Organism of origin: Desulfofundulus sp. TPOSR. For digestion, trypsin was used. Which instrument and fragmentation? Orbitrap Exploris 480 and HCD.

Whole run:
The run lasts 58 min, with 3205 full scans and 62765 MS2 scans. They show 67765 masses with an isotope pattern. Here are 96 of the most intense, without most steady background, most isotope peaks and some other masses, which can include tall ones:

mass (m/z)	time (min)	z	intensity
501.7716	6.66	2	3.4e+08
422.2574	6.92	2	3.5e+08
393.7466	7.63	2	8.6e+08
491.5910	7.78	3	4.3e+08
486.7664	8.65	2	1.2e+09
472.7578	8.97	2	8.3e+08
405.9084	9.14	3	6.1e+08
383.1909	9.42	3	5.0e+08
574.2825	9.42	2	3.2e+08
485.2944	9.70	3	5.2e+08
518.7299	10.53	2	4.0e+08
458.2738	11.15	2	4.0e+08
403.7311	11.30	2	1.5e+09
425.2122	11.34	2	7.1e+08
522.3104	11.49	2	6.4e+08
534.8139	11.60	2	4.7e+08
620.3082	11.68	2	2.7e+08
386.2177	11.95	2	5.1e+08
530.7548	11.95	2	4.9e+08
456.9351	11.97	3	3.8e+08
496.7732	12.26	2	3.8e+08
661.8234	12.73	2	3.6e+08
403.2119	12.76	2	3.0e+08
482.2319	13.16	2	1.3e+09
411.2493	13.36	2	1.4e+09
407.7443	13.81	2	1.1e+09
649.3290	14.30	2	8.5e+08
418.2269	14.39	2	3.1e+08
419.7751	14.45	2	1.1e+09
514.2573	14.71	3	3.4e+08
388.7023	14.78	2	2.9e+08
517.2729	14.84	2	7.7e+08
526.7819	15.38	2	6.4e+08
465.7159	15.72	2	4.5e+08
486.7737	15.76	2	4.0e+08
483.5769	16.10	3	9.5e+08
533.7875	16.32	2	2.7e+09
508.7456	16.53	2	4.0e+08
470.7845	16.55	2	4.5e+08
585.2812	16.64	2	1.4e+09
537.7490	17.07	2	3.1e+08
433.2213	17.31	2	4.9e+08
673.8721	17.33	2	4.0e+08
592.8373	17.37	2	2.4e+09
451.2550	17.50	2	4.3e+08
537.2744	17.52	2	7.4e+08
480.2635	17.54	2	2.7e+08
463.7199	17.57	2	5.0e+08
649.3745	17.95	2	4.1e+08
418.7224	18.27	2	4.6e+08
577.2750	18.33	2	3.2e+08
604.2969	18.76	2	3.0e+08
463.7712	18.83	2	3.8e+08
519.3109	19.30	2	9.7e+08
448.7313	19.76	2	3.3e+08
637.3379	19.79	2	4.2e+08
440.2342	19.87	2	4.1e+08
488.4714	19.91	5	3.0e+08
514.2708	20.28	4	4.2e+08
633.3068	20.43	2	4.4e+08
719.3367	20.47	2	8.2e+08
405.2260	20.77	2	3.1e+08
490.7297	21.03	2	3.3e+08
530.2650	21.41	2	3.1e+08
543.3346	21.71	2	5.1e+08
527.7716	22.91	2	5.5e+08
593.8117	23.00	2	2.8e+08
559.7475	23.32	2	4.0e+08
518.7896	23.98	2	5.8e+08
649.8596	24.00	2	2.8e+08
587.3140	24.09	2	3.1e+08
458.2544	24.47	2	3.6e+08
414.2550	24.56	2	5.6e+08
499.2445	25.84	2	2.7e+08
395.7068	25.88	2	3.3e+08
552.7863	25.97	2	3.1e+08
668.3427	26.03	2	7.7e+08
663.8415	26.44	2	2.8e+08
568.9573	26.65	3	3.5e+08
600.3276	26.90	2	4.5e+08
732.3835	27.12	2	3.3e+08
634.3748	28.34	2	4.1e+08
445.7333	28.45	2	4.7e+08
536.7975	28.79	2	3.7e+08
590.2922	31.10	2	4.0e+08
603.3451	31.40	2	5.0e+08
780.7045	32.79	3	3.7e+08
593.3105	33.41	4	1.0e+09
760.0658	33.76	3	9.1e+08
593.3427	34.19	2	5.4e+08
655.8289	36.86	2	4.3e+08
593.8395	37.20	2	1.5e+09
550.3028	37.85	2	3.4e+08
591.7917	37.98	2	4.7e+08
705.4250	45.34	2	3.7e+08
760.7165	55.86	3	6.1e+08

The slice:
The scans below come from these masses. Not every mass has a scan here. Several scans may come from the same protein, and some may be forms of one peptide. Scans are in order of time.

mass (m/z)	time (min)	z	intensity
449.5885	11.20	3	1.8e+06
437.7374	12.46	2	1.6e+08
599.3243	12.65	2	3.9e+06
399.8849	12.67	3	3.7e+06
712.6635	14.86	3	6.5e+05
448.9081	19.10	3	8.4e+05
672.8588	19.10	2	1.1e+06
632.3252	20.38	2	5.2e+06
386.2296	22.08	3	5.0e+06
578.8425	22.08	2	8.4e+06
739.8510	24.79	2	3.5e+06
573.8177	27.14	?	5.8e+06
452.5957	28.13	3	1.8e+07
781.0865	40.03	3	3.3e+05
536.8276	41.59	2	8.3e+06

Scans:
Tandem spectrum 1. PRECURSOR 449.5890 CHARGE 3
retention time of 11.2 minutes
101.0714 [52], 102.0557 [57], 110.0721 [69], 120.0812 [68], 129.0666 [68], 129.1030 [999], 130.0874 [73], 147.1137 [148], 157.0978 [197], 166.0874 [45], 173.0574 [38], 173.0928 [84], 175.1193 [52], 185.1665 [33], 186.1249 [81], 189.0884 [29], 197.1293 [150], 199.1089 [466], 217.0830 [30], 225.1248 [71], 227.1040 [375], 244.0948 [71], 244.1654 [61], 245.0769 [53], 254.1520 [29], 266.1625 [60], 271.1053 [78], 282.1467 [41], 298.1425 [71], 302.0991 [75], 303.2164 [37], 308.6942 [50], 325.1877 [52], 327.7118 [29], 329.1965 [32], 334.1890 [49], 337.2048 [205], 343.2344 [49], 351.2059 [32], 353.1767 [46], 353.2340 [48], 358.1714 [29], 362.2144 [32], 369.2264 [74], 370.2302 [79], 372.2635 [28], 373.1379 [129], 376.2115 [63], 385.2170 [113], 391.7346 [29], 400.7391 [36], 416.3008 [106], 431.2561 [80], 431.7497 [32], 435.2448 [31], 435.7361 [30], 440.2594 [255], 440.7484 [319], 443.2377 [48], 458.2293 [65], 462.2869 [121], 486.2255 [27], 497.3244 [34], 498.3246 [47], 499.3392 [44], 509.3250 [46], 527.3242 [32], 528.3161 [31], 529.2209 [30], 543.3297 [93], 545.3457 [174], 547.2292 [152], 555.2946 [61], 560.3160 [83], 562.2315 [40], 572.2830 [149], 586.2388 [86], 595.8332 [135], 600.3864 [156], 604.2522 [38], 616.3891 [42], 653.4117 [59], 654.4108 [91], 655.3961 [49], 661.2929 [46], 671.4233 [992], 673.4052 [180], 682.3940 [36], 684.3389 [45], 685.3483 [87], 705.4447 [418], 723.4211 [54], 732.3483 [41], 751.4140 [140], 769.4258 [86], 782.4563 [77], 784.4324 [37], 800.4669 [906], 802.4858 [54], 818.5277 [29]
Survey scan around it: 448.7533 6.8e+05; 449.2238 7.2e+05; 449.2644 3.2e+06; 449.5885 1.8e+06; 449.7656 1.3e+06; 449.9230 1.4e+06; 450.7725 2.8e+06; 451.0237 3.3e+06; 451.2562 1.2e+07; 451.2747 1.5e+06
Top hit: GVAGDEIPVHKPK (prob. 0.95)
Protein: DUF7744 domain-containing protein (SAMN02745219_00714, A0A1M6CPV5, Desulfofundulus thermosubterraneus)
Peak annotations:
  147.1137 y1
  244.1654 y2
  372.2635 y3
  509.3250 y4
  705.4447 y6
  818.5277 y7
  560.3160 y10++
  595.8332 y11++
  157.0978 b2
  529.2209 b6
  130.0874 y1-NH3
  129.1030 a2
  244.0948 AGD internal
  302.0991 GDE internal
  334.1890 PVH internal
  373.1379 AGDE internal
  462.2869 PVHK internal
  102.0557 imm. E
  110.0721 imm. H

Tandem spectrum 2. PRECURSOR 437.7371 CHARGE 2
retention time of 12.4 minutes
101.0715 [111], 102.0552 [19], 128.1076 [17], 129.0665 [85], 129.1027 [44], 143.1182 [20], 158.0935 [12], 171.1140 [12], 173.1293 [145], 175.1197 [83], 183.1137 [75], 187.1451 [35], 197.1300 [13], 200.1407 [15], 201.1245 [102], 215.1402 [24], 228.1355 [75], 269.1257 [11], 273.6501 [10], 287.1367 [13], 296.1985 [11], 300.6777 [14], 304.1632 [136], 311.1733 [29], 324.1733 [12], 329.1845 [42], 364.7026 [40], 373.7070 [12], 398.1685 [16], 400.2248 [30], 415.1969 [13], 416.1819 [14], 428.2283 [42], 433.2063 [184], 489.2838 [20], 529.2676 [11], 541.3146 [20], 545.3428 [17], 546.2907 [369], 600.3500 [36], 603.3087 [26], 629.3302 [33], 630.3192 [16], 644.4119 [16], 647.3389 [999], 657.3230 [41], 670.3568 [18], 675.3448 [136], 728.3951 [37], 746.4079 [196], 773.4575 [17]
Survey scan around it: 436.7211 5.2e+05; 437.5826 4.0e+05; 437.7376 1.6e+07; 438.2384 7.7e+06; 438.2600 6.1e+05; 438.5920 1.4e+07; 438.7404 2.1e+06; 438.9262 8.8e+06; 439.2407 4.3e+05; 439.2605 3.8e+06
Top hit: GAVTLEER (prob. 0.99)
Protein: Ferredoxin (GFC01_10400, A0A6N7ISX8, Desulfofundulus thermobenzoicus)
Peak annotations:
  175.1197 y1
  304.1632 y2
  433.2063 y3
  546.2907 y4
  273.6501 y4++
  647.3389 y5
  324.1733 y5++
  746.4079 y6
  373.7070 y6++
  129.0665 b2
  228.1355 b3
  329.1845 b4
  158.0935 y1-NH3
  287.1367 y2-NH3
  415.1969 y3-H2O
  416.1819 y3-NH3
  529.2676 y4-NH3
  629.3302 y5-H2O
  728.3951 y6-H2O
  364.7026 y6-H2O++
  400.2248 y7-H2O++
  311.1733 b4-H2O
  101.0715 a2
  200.1407 a3
  143.1182 AV-CO internal
  171.1140 AV internal
  173.1293 VT-CO internal
  183.1137 VT-H2O internal
  187.1451 TL-CO internal
  197.1300 TL-H2O internal
  201.1245 VT internal
  215.1402 TL internal
  102.0552 imm. E

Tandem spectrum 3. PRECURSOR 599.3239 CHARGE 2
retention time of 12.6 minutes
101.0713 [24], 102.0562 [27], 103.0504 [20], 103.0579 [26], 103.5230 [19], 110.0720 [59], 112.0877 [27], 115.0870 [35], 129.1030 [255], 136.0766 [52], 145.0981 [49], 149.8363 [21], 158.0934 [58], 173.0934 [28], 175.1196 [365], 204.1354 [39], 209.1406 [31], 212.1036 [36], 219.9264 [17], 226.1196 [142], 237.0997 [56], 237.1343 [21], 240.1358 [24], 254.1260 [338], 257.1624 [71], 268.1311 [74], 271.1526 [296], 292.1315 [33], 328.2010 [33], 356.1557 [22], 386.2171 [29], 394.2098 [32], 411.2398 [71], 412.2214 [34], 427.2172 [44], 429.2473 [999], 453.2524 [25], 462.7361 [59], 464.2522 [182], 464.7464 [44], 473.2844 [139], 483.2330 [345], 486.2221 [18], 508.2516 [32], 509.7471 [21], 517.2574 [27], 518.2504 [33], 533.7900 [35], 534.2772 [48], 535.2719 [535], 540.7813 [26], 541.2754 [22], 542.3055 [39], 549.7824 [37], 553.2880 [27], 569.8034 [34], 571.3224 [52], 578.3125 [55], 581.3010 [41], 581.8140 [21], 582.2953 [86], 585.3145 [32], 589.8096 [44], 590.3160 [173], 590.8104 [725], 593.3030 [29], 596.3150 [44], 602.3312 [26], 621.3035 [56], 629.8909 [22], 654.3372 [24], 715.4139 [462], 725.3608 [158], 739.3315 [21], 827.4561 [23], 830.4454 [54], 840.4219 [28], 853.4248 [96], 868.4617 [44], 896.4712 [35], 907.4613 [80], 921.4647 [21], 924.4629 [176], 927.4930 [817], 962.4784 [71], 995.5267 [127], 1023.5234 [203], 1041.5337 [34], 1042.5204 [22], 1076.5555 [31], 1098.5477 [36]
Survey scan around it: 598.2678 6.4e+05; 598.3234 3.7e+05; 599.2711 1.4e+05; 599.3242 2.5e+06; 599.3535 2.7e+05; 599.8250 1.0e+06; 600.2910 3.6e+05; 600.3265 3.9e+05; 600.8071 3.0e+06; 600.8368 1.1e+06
Top hit: NRPDLEQAVR (prob. 0.99)
Protein: Heterodisulfide reductase subunit B (SAMN02745219_00973, A0A1M6DMQ0, Desulfofundulus thermosubterraneus)
Peak annotations:
  175.1196 y1
  473.2844 y4
  602.3312 y5
  715.4139 y6
  830.4454 y7
  927.4930 y8
  464.2522 y8++
  542.3055 y9++
  271.1526 b2
  483.2330 b4
  596.3150 b5
  725.3608 b6
  853.4248 b7
  427.2172 b7++
  924.4629 b8
  462.7361 b8++
  1023.5234 b9
  158.0934 y1-NH3
  257.1624 y2-NH3
  328.2010 y3-NH3
  533.7900 y9-NH3++
  254.1260 b2-NH3
  578.3125 b5-H2O
  995.5267 a9
  590.3160 precursor-H2O++
  590.8104 precursor-NH3++
  486.2221 DLEQ internal
  101.0713 imm. Q
  102.0562 imm. E
  112.0877 imm. R-NH3

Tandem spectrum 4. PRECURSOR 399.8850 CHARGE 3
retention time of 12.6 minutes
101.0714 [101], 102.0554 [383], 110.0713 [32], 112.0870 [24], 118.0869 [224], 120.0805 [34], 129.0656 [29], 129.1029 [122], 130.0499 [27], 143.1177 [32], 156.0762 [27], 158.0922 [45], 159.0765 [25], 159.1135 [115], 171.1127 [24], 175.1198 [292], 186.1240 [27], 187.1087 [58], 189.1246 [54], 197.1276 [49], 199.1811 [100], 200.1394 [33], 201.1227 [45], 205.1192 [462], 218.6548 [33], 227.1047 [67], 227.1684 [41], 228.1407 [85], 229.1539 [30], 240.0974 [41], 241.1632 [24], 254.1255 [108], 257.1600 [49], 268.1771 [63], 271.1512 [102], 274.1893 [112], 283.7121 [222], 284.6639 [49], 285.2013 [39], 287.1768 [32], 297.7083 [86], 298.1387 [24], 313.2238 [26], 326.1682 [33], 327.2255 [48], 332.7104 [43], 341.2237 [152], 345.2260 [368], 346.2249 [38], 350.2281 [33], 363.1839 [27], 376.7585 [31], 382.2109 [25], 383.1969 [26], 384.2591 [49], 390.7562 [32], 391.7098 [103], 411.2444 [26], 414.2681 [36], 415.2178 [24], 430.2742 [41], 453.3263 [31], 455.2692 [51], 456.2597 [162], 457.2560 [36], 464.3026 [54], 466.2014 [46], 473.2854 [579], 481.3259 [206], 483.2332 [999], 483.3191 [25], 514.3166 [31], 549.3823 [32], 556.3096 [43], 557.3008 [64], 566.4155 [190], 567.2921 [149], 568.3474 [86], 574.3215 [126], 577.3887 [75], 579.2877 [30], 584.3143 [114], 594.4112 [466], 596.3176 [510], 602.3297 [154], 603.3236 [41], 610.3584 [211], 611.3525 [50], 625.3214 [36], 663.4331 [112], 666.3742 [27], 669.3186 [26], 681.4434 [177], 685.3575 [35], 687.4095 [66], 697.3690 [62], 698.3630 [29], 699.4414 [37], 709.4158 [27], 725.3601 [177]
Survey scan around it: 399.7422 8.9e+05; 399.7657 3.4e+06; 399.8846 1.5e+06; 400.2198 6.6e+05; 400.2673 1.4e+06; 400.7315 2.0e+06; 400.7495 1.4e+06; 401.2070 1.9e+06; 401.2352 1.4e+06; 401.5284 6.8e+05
Same neutral mass as scan 3, in a different charge state and at about the same time. The peaks in common include scan 3's b2, b4, b5, b6, y1, y4 and y5.
Top hit: NRPDLEQAVR (prob. 0.99)
Protein: Heterodisulfide reductase subunit B (SAMN02745219_00973, A0A1M6DMQ0, Desulfofundulus thermosubterraneus)
Peak annotations:
  175.1198 y1
  274.1893 y2
  345.2260 y3
  473.2854 y4
  602.3297 y5
  271.1512 b2
  483.2332 b4
  596.3176 b5
  725.3601 b6
  363.1839 b6++
  158.0922 y1-NH3
  257.1600 y2-NH3
  456.2597 y4-NH3
  584.3143 y5-H2O
  254.1255 b2-NH3
  466.2014 b4-NH3
  579.2877 b5-NH3
  697.3690 a6
  101.0714 imm. Q
  102.0554 imm. E
  112.0870 imm. R-NH3

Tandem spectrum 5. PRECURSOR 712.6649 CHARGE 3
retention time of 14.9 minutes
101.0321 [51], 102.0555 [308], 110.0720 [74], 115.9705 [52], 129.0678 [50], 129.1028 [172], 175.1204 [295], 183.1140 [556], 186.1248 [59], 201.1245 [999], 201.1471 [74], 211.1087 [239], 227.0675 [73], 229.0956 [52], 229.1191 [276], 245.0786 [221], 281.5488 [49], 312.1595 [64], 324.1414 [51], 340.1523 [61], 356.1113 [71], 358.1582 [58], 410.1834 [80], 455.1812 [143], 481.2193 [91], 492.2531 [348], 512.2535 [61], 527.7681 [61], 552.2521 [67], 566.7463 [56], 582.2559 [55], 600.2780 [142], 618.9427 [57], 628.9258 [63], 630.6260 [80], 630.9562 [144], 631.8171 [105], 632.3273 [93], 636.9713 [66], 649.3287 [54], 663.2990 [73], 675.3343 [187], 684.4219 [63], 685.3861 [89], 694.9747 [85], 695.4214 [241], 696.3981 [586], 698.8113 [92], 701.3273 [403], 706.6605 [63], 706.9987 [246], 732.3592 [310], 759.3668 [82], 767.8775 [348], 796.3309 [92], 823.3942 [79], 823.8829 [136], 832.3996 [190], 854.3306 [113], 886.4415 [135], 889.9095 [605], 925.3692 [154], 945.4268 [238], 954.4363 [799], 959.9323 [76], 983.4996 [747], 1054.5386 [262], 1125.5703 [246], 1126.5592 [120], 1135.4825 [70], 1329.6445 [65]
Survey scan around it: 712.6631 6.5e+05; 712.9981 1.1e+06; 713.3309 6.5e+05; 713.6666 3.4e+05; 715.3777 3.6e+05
Top hit: EVEDEANSHAAPGKTYFDR (prob. 0.99)
Protein: DUF7744 domain-containing protein (SAMN02745219_00714, A0A1M6CPV5, Desulfofundulus thermosubterraneus)
Peak annotations:
  175.1204 y1
  600.2780 y4
  701.3273 y5
  886.4415 y7
  983.4996 y8
  492.2531 y8++
  1054.5386 y9
  527.7681 y9++
  1125.5703 y10
  631.8171 y11++
  675.3343 y12++
  732.3592 y13++
  767.8775 y14++
  832.3996 y15++
  889.9095 y16++
  954.4363 y17++
  229.1191 b2
  358.1582 b3
  759.3668 y14-NH3++
  823.3942 y15-H2O++
  823.8829 y15-NH3++
  945.4268 y17-H2O++
  211.1087 b2-H2O
  340.1523 b3-H2O
  455.1812 b4-H2O
  1135.4825 b11-H2O
  102.0555 a1
  201.1245 a2
  706.6605 precursor-H2O+++
  186.1248 GK internal
  227.0675 ED-H2O internal
  245.0786 ED internal
  110.0720 imm. H

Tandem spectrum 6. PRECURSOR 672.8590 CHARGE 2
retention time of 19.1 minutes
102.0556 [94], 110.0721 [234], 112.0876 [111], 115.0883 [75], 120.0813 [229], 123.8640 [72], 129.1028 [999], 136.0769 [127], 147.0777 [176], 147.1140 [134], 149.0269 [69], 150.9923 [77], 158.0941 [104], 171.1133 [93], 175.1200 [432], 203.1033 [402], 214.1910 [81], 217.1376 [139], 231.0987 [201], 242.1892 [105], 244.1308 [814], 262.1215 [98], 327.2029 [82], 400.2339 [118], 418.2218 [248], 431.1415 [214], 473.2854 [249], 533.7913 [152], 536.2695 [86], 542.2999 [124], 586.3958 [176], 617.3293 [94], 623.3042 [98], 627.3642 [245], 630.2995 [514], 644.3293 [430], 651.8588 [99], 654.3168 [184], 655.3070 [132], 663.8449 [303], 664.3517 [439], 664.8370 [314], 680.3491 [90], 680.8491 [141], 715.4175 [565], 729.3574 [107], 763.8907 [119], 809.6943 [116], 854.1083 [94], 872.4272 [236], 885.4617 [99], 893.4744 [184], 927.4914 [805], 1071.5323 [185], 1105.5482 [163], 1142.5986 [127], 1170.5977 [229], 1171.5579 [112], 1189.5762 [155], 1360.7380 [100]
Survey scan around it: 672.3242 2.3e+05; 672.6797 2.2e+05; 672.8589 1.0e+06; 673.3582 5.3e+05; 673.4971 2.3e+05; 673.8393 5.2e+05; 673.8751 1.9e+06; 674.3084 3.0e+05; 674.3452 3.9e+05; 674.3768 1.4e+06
Against scan 3, the neutral mass is about 147.07 Da heavier. Shared peaks include scan 3's y1, y4, y6, y8 and y9++. Shifted by that mass, divided by the ion's charge: scan 3's b2 to 418.2218 (b3 here), b4 to 630.2995 (b5 here), b6 to 872.4272 (b7 here), b8 to 1071.5323 (b9 here), b8++ to 536.2695 (b9++ here).
Top hit: FNRPDLEQAVR (prob. 0.99)
Protein: Heterodisulfide reductase subunit B (SAMN02745219_00973, A0A1M6DMQ0, Desulfofundulus thermosubterraneus)
Peak annotations:
  175.1200 y1
  473.2854 y4
  715.4175 y6
  927.4914 y8
  542.2999 y9++
  262.1215 b2
  418.2218 b3
  630.2995 b5
  872.4272 b7
  1071.5323 b9
  536.2695 b9++
  1170.5977 b10
  158.0941 y1-NH3
  533.7913 y9-NH3++
  1142.5986 a10
  663.8449 precursor-H2O++
  664.3517 precursor-NH3++
  654.3168 PDLEQA internal
  102.0556 imm. E
  112.0876 imm. R-NH3
  120.0813 imm. F

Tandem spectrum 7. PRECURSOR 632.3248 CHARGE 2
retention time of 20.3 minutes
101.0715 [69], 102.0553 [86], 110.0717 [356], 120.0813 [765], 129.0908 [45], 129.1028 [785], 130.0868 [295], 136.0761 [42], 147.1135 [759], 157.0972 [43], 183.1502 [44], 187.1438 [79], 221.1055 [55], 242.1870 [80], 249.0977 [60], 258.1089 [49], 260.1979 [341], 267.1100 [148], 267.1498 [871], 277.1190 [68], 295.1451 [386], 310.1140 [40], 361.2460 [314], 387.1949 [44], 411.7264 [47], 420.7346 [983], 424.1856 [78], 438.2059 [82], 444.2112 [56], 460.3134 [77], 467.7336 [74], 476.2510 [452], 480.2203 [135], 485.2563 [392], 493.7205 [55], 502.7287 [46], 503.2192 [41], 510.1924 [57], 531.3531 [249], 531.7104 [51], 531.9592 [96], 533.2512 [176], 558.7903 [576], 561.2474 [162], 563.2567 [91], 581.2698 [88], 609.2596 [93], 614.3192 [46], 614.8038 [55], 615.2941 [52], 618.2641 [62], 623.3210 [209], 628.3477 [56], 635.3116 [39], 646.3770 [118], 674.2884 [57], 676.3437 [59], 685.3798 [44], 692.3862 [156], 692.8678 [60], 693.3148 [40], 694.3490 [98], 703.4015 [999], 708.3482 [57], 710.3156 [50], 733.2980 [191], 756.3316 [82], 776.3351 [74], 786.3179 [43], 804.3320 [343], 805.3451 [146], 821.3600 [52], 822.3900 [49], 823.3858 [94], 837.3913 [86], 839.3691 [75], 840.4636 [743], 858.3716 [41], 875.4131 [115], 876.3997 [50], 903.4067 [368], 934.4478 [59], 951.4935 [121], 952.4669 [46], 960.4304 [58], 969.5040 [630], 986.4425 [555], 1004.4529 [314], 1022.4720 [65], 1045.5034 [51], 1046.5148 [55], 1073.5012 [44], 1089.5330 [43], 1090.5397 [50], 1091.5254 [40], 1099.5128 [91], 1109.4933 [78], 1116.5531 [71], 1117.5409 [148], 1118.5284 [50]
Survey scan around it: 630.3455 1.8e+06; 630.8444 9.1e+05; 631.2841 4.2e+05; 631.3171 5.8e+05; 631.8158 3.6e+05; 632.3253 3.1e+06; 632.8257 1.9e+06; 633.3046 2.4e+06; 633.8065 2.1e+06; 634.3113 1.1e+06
Top hit: FFEHGDAVTLK (prob. 0.99)
Protein: DUF7744 domain-containing protein (SAMN02745219_00714, A0A1M6CPV5, Desulfofundulus thermosubterraneus)
Peak annotations:
  147.1135 y1
  260.1979 y2
  361.2460 y3
  460.3134 y4
  531.3531 y5
  646.3770 y6
  703.4015 y7
  840.4636 y8
  420.7346 y8++
  969.5040 y9
  485.2563 y9++
  558.7903 y10++
  295.1451 b2
  424.1856 b3
  561.2474 b4
  618.2641 b5
  733.2980 b6
  804.3320 b7
  903.4067 b8
  1004.4529 b9
  502.7287 b9++
  1117.5409 b10
  129.1028 y1-H2O
  130.0868 y1-NH3
  242.1870 y2-H2O
  411.7264 y8-H2O++
  951.4935 y9-H2O
  476.2510 y9-H2O++
  786.3179 b7-H2O
  986.4425 b9-H2O
  493.7205 b9-H2O++
  267.1498 a2
  533.2512 a4
  776.3351 a7
  875.4131 a8
  623.3210 precursor-H2O++
  249.0977 EH-H2O internal
  267.1100 EH internal
  277.1190 FE internal
  310.1140 HGD internal
  102.0553 imm. E
  110.0717 imm. H
  120.0813 imm. F

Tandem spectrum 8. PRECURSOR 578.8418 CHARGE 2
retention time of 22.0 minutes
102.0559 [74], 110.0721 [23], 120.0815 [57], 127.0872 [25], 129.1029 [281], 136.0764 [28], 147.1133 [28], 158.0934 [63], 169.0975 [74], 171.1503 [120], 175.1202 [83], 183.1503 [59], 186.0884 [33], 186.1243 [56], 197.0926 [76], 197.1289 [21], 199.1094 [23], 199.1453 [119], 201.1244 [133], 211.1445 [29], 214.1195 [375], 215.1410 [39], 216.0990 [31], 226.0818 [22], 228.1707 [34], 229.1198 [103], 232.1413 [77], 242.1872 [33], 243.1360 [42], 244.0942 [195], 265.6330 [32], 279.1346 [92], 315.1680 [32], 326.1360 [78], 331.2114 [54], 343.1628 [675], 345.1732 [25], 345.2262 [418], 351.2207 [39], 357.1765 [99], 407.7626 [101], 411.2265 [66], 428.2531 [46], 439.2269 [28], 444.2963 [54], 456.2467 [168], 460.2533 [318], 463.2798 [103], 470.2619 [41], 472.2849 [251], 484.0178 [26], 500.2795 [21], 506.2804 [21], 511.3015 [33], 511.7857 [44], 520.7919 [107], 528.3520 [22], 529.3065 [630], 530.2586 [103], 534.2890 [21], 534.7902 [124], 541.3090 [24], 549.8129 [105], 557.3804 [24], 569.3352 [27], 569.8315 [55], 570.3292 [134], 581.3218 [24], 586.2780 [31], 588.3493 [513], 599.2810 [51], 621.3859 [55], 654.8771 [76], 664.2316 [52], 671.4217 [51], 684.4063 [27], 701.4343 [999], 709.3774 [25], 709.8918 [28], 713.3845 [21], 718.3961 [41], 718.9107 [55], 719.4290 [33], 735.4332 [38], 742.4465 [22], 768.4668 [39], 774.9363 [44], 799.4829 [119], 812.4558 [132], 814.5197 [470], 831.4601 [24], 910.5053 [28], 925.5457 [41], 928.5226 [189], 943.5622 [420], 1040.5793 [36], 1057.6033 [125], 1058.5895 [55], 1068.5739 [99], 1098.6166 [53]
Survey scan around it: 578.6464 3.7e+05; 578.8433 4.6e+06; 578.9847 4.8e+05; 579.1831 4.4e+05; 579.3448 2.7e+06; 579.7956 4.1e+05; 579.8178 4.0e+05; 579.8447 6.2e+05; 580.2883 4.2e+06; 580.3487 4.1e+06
Top hit: VNEILKDIGR (prob. 0.99)
Protein: Heterodisulfide reductase subunit B (SAMN02745219_00973, A0A1M6DMQ0, Desulfofundulus thermosubterraneus)
Peak annotations:
  175.1202 y1
  232.1413 y2
  345.2262 y3
  460.2533 y4
  588.3493 y5
  701.4343 y6
  351.2207 y6++
  814.5197 y7
  407.7626 y7++
  943.5622 y8
  472.2849 y8++
  1057.6033 y9
  529.3065 y9++
  214.1195 b2
  343.1628 b3
  456.2467 b4
  569.3352 b5
  812.4558 b7
  925.5457 b8
  158.0934 y1-NH3
  684.4063 y6-NH3
  1040.5793 y9-NH3
  520.7919 y9-NH3++
  197.0926 b2-NH3
  326.1360 b3-NH3
  186.1243 a2
  315.1680 a3
  428.2531 a4
  569.8315 precursor-H2O++
  570.3292 precursor-NH3++
  201.1244 DI-CO internal
  215.1410 EI-CO internal
  216.0990 NE-CO internal
  226.0818 NE-H2O internal
  229.1198 DI internal
  242.1872 LK internal
  243.1360 EI internal
  244.0942 NE internal
  357.1765 NEI internal
  470.2619 NEIL internal
  102.0559 imm. E

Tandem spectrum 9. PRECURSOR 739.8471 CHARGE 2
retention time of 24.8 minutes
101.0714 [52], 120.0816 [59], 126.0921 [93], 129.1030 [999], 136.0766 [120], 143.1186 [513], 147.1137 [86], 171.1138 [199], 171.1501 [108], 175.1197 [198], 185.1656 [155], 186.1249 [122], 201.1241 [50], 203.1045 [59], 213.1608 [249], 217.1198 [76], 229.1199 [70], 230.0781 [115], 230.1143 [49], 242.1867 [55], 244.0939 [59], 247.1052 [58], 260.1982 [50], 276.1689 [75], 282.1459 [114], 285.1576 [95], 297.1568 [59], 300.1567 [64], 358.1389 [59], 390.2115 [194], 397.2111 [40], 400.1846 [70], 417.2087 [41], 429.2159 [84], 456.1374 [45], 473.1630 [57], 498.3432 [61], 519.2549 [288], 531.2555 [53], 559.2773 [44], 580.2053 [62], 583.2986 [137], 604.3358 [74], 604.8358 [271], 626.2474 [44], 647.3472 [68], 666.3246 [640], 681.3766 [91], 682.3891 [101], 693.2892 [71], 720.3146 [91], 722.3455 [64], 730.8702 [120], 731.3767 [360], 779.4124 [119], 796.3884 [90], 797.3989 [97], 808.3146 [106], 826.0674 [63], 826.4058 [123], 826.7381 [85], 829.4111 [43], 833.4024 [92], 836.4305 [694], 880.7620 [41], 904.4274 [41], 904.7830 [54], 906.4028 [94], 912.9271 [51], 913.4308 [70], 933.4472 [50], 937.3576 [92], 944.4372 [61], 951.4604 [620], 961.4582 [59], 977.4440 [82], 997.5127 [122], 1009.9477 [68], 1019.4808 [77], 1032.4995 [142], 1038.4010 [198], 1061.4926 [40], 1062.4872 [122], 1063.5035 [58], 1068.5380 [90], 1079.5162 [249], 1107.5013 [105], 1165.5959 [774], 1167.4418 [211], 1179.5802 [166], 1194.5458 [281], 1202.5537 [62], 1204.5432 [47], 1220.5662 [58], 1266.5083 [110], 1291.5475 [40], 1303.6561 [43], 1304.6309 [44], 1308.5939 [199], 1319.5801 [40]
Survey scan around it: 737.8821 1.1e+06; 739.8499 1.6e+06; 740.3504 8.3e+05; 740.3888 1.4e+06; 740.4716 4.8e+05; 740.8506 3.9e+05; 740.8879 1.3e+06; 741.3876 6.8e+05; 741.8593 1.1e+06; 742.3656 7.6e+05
Top hit: GINDQDGIFENTR (prob. 0.90)
Protein: DUF7744 domain-containing protein (SAMN02745219_00714, A0A1M6CPV5, Desulfofundulus thermosubterraneus)
Peak annotations:
  175.1197 y1
  276.1689 y2
  390.2115 y3
  519.2549 y4
  666.3246 y5
  779.4124 y6
  836.4305 y7
  951.4604 y8
  1079.5162 y9
  1194.5458 y10
  1308.5939 y11
  171.1138 b2
  285.1576 b3
  400.1846 b4
  933.4472 y8-H2O
  1062.4872 y9-NH3
  531.2555 y9-H2O++
  626.2474 b6-NH3
  143.1186 a2
  358.1389 NDQ internal
  473.1630 NDQD internal
  101.0714 imm. Q
  120.0816 imm. F

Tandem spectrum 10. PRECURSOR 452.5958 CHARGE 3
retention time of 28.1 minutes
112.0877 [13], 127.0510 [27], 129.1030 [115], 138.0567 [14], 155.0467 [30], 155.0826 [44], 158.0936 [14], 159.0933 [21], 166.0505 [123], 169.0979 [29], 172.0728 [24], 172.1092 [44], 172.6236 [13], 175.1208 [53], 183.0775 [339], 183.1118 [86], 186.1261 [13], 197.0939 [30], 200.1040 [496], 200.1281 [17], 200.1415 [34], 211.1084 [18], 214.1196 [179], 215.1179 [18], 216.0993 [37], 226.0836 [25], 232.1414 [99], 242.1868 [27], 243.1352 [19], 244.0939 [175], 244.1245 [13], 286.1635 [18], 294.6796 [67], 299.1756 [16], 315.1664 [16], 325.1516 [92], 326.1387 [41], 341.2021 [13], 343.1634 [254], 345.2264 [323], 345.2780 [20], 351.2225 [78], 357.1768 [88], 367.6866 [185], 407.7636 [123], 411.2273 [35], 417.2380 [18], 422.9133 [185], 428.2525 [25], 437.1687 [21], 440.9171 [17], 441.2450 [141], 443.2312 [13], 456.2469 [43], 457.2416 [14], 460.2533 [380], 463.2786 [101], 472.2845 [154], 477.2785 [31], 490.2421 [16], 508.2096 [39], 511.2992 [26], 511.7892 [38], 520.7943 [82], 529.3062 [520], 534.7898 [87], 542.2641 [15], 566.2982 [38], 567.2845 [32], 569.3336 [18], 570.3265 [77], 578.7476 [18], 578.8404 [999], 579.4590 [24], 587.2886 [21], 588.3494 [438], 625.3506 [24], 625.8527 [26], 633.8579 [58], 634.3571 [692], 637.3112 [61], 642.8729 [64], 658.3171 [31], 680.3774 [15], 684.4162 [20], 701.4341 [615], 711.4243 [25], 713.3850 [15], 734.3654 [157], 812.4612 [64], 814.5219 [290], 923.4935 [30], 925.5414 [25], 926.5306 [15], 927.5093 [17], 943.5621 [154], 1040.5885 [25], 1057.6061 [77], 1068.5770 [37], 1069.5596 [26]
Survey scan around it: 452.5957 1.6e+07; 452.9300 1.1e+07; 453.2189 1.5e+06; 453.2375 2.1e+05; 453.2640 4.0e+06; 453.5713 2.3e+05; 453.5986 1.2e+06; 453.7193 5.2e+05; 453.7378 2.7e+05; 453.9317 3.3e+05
Relative to scan 8, the neutral mass is about 199.10 Da heavier. Recurring here: that scan's y6, y6++, y7, y7++, y8, y8++, y9 and y9++. Moved by the same mass: that scan's b3 to 542.2641 (b5 here).
Top hit: AQVNEILKDIGR (prob. 0.99)
Protein: Heterodisulfide reductase subunit B (SAMN02745219_00973, A0A1M6DMQ0, Desulfofundulus thermosubterraneus)
Peak annotations:
  175.1208 y1
  232.1414 y2
  345.2264 y3
  460.2533 y4
  588.3494 y5
  294.6796 y5++
  701.4341 y6
  351.2225 y6++
  814.5219 y7
  407.7636 y7++
  943.5621 y8
  472.2845 y8++
  1057.6061 y9
  529.3062 y9++
  578.8404 y10++
  642.8729 y11++
  200.1040 b2
  299.1756 b3
  542.2641 b5
  158.0936 y1-NH3
  215.1179 y2-NH3
  443.2312 y4-NH3
  286.1635 y5-NH3++
  926.5306 y8-NH3
  463.2786 y8-H2O++
  1040.5885 y9-NH3
  520.7943 y9-NH3++
  570.3265 y10-NH3++
  634.3571 y11-NH3++
  183.0775 b2-NH3
  172.1092 a2
  186.1261 VN-CO internal
  214.1196 VN internal
  216.0993 NE-CO internal
  226.0836 NE-H2O internal
  242.1868 LK internal
  243.1352 EI internal
  244.0939 NE internal
  325.1516 VNE-H2O internal
  343.1634 VNE internal
  357.1768 NEI internal
  456.2469 VNEI internal
  112.0877 imm. R-NH3

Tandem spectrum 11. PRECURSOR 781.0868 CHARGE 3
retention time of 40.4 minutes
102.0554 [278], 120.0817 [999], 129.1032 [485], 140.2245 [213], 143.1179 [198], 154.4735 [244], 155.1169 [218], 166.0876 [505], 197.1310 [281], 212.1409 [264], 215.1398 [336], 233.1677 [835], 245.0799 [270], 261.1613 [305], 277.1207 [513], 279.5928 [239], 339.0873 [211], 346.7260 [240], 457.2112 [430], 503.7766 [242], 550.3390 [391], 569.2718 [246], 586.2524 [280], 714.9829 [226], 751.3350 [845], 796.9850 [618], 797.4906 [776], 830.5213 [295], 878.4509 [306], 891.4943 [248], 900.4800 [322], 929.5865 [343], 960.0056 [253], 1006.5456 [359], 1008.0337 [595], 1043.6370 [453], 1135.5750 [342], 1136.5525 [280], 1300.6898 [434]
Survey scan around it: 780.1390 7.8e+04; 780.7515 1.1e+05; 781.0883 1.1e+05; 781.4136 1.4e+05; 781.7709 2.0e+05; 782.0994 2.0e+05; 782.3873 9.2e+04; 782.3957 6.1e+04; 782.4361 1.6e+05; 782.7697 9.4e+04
Top hit: none found

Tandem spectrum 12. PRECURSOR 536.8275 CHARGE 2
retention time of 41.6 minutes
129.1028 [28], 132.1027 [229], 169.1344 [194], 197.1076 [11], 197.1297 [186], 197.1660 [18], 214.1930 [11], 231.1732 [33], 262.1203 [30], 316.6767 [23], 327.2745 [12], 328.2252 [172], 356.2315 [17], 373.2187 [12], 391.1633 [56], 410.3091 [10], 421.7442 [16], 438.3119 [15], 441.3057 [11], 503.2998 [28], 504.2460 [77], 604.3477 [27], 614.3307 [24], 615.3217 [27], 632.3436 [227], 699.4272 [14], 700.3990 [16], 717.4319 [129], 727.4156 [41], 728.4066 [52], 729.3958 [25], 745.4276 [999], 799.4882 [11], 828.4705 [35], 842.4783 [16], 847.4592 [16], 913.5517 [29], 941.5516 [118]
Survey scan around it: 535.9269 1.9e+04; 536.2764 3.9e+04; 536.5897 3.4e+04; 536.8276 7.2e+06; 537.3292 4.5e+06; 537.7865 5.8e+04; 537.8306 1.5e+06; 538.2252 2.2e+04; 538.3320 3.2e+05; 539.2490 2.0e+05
Top hit: KINFEIPVL (prob. 0.99)
Protein: Heterodisulfide reductase subunit B (SAMN02745219_00973, A0A1M6DMQ0, Desulfofundulus thermosubterraneus)
Peak annotations:
  132.1027 y1
  231.1732 y2
  328.2252 y3
  441.3057 y4
  356.2315 b3
  503.2998 b4
  632.3436 b5
  316.6767 b5++
  745.4276 b6
  373.2187 b6++
  842.4783 b7
  421.7442 b7++
  941.5516 b8
  614.3307 b5-H2O
  615.3217 b5-NH3
  727.4156 b6-H2O
  728.4066 b6-NH3
  214.1930 a2
  604.3477 a5
  717.4319 a6
  913.5517 a8
  169.1344 PV-CO internal
  197.1297 PV internal
  262.1203 NF internal
  391.1633 NFE internal
  504.2460 INFE internal

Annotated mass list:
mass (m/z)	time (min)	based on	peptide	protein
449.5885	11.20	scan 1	GVAGDEIPVHKPK	DUF7744 domain-containing protein (A0A1M6CPV5)
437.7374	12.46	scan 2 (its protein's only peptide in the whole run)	GAVTLEER	Ferredoxin (A0A6N7ISX8) (rests on one peptide)
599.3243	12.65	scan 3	NRPDLEQAVR	Heterodisulfide reductase subunit B (A0A1M6DMQ0)
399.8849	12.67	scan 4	NRPDLEQAVR	Heterodisulfide reductase subunit B (A0A1M6DMQ0)
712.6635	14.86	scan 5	EVEDEANSHAAPGKTYFDR	DUF7744 domain-containing protein (A0A1M6CPV5)
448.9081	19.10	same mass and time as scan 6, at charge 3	FNRPDLEQAVR	Heterodisulfide reductase subunit B (A0A1M6DMQ0)
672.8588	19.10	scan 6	FNRPDLEQAVR	Heterodisulfide reductase subunit B (A0A1M6DMQ0)
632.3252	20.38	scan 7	FFEHGDAVTLK	DUF7744 domain-containing protein (A0A1M6CPV5)
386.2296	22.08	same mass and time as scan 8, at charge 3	VNEILKDIGR	Heterodisulfide reductase subunit B (A0A1M6DMQ0)
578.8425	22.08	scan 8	VNEILKDIGR	Heterodisulfide reductase subunit B (A0A1M6DMQ0)
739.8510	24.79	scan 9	GINDQDGIFENTR	DUF7744 domain-containing protein (A0A1M6CPV5)
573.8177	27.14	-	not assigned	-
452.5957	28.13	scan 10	AQVNEILKDIGR	Heterodisulfide reductase subunit B (A0A1M6DMQ0)
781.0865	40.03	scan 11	not assigned	-
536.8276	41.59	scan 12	KINFEIPVL	Heterodisulfide reductase subunit B (A0A1M6DMQ0)

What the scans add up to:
- Scans 1, 5, 7 and 9: 4 peptides of DUF7744 domain-containing protein (SAMN02745219_00714, A0A1M6CPV5, Desulfofundulus thermosubterraneus). These scans cover residues 134-146, 171-189, 641-653 and 772-782 of its 1073 residues.
- Scans 3, 4, 6, 8, 10 and 12: 5 peptides of Heterodisulfide reductase subunit B (SAMN02745219_00973, A0A1M6DMQ0, Desulfofundulus thermosubterraneus). These scans cover residues 13-23, 100-111 and 253-261 of its 296 residues.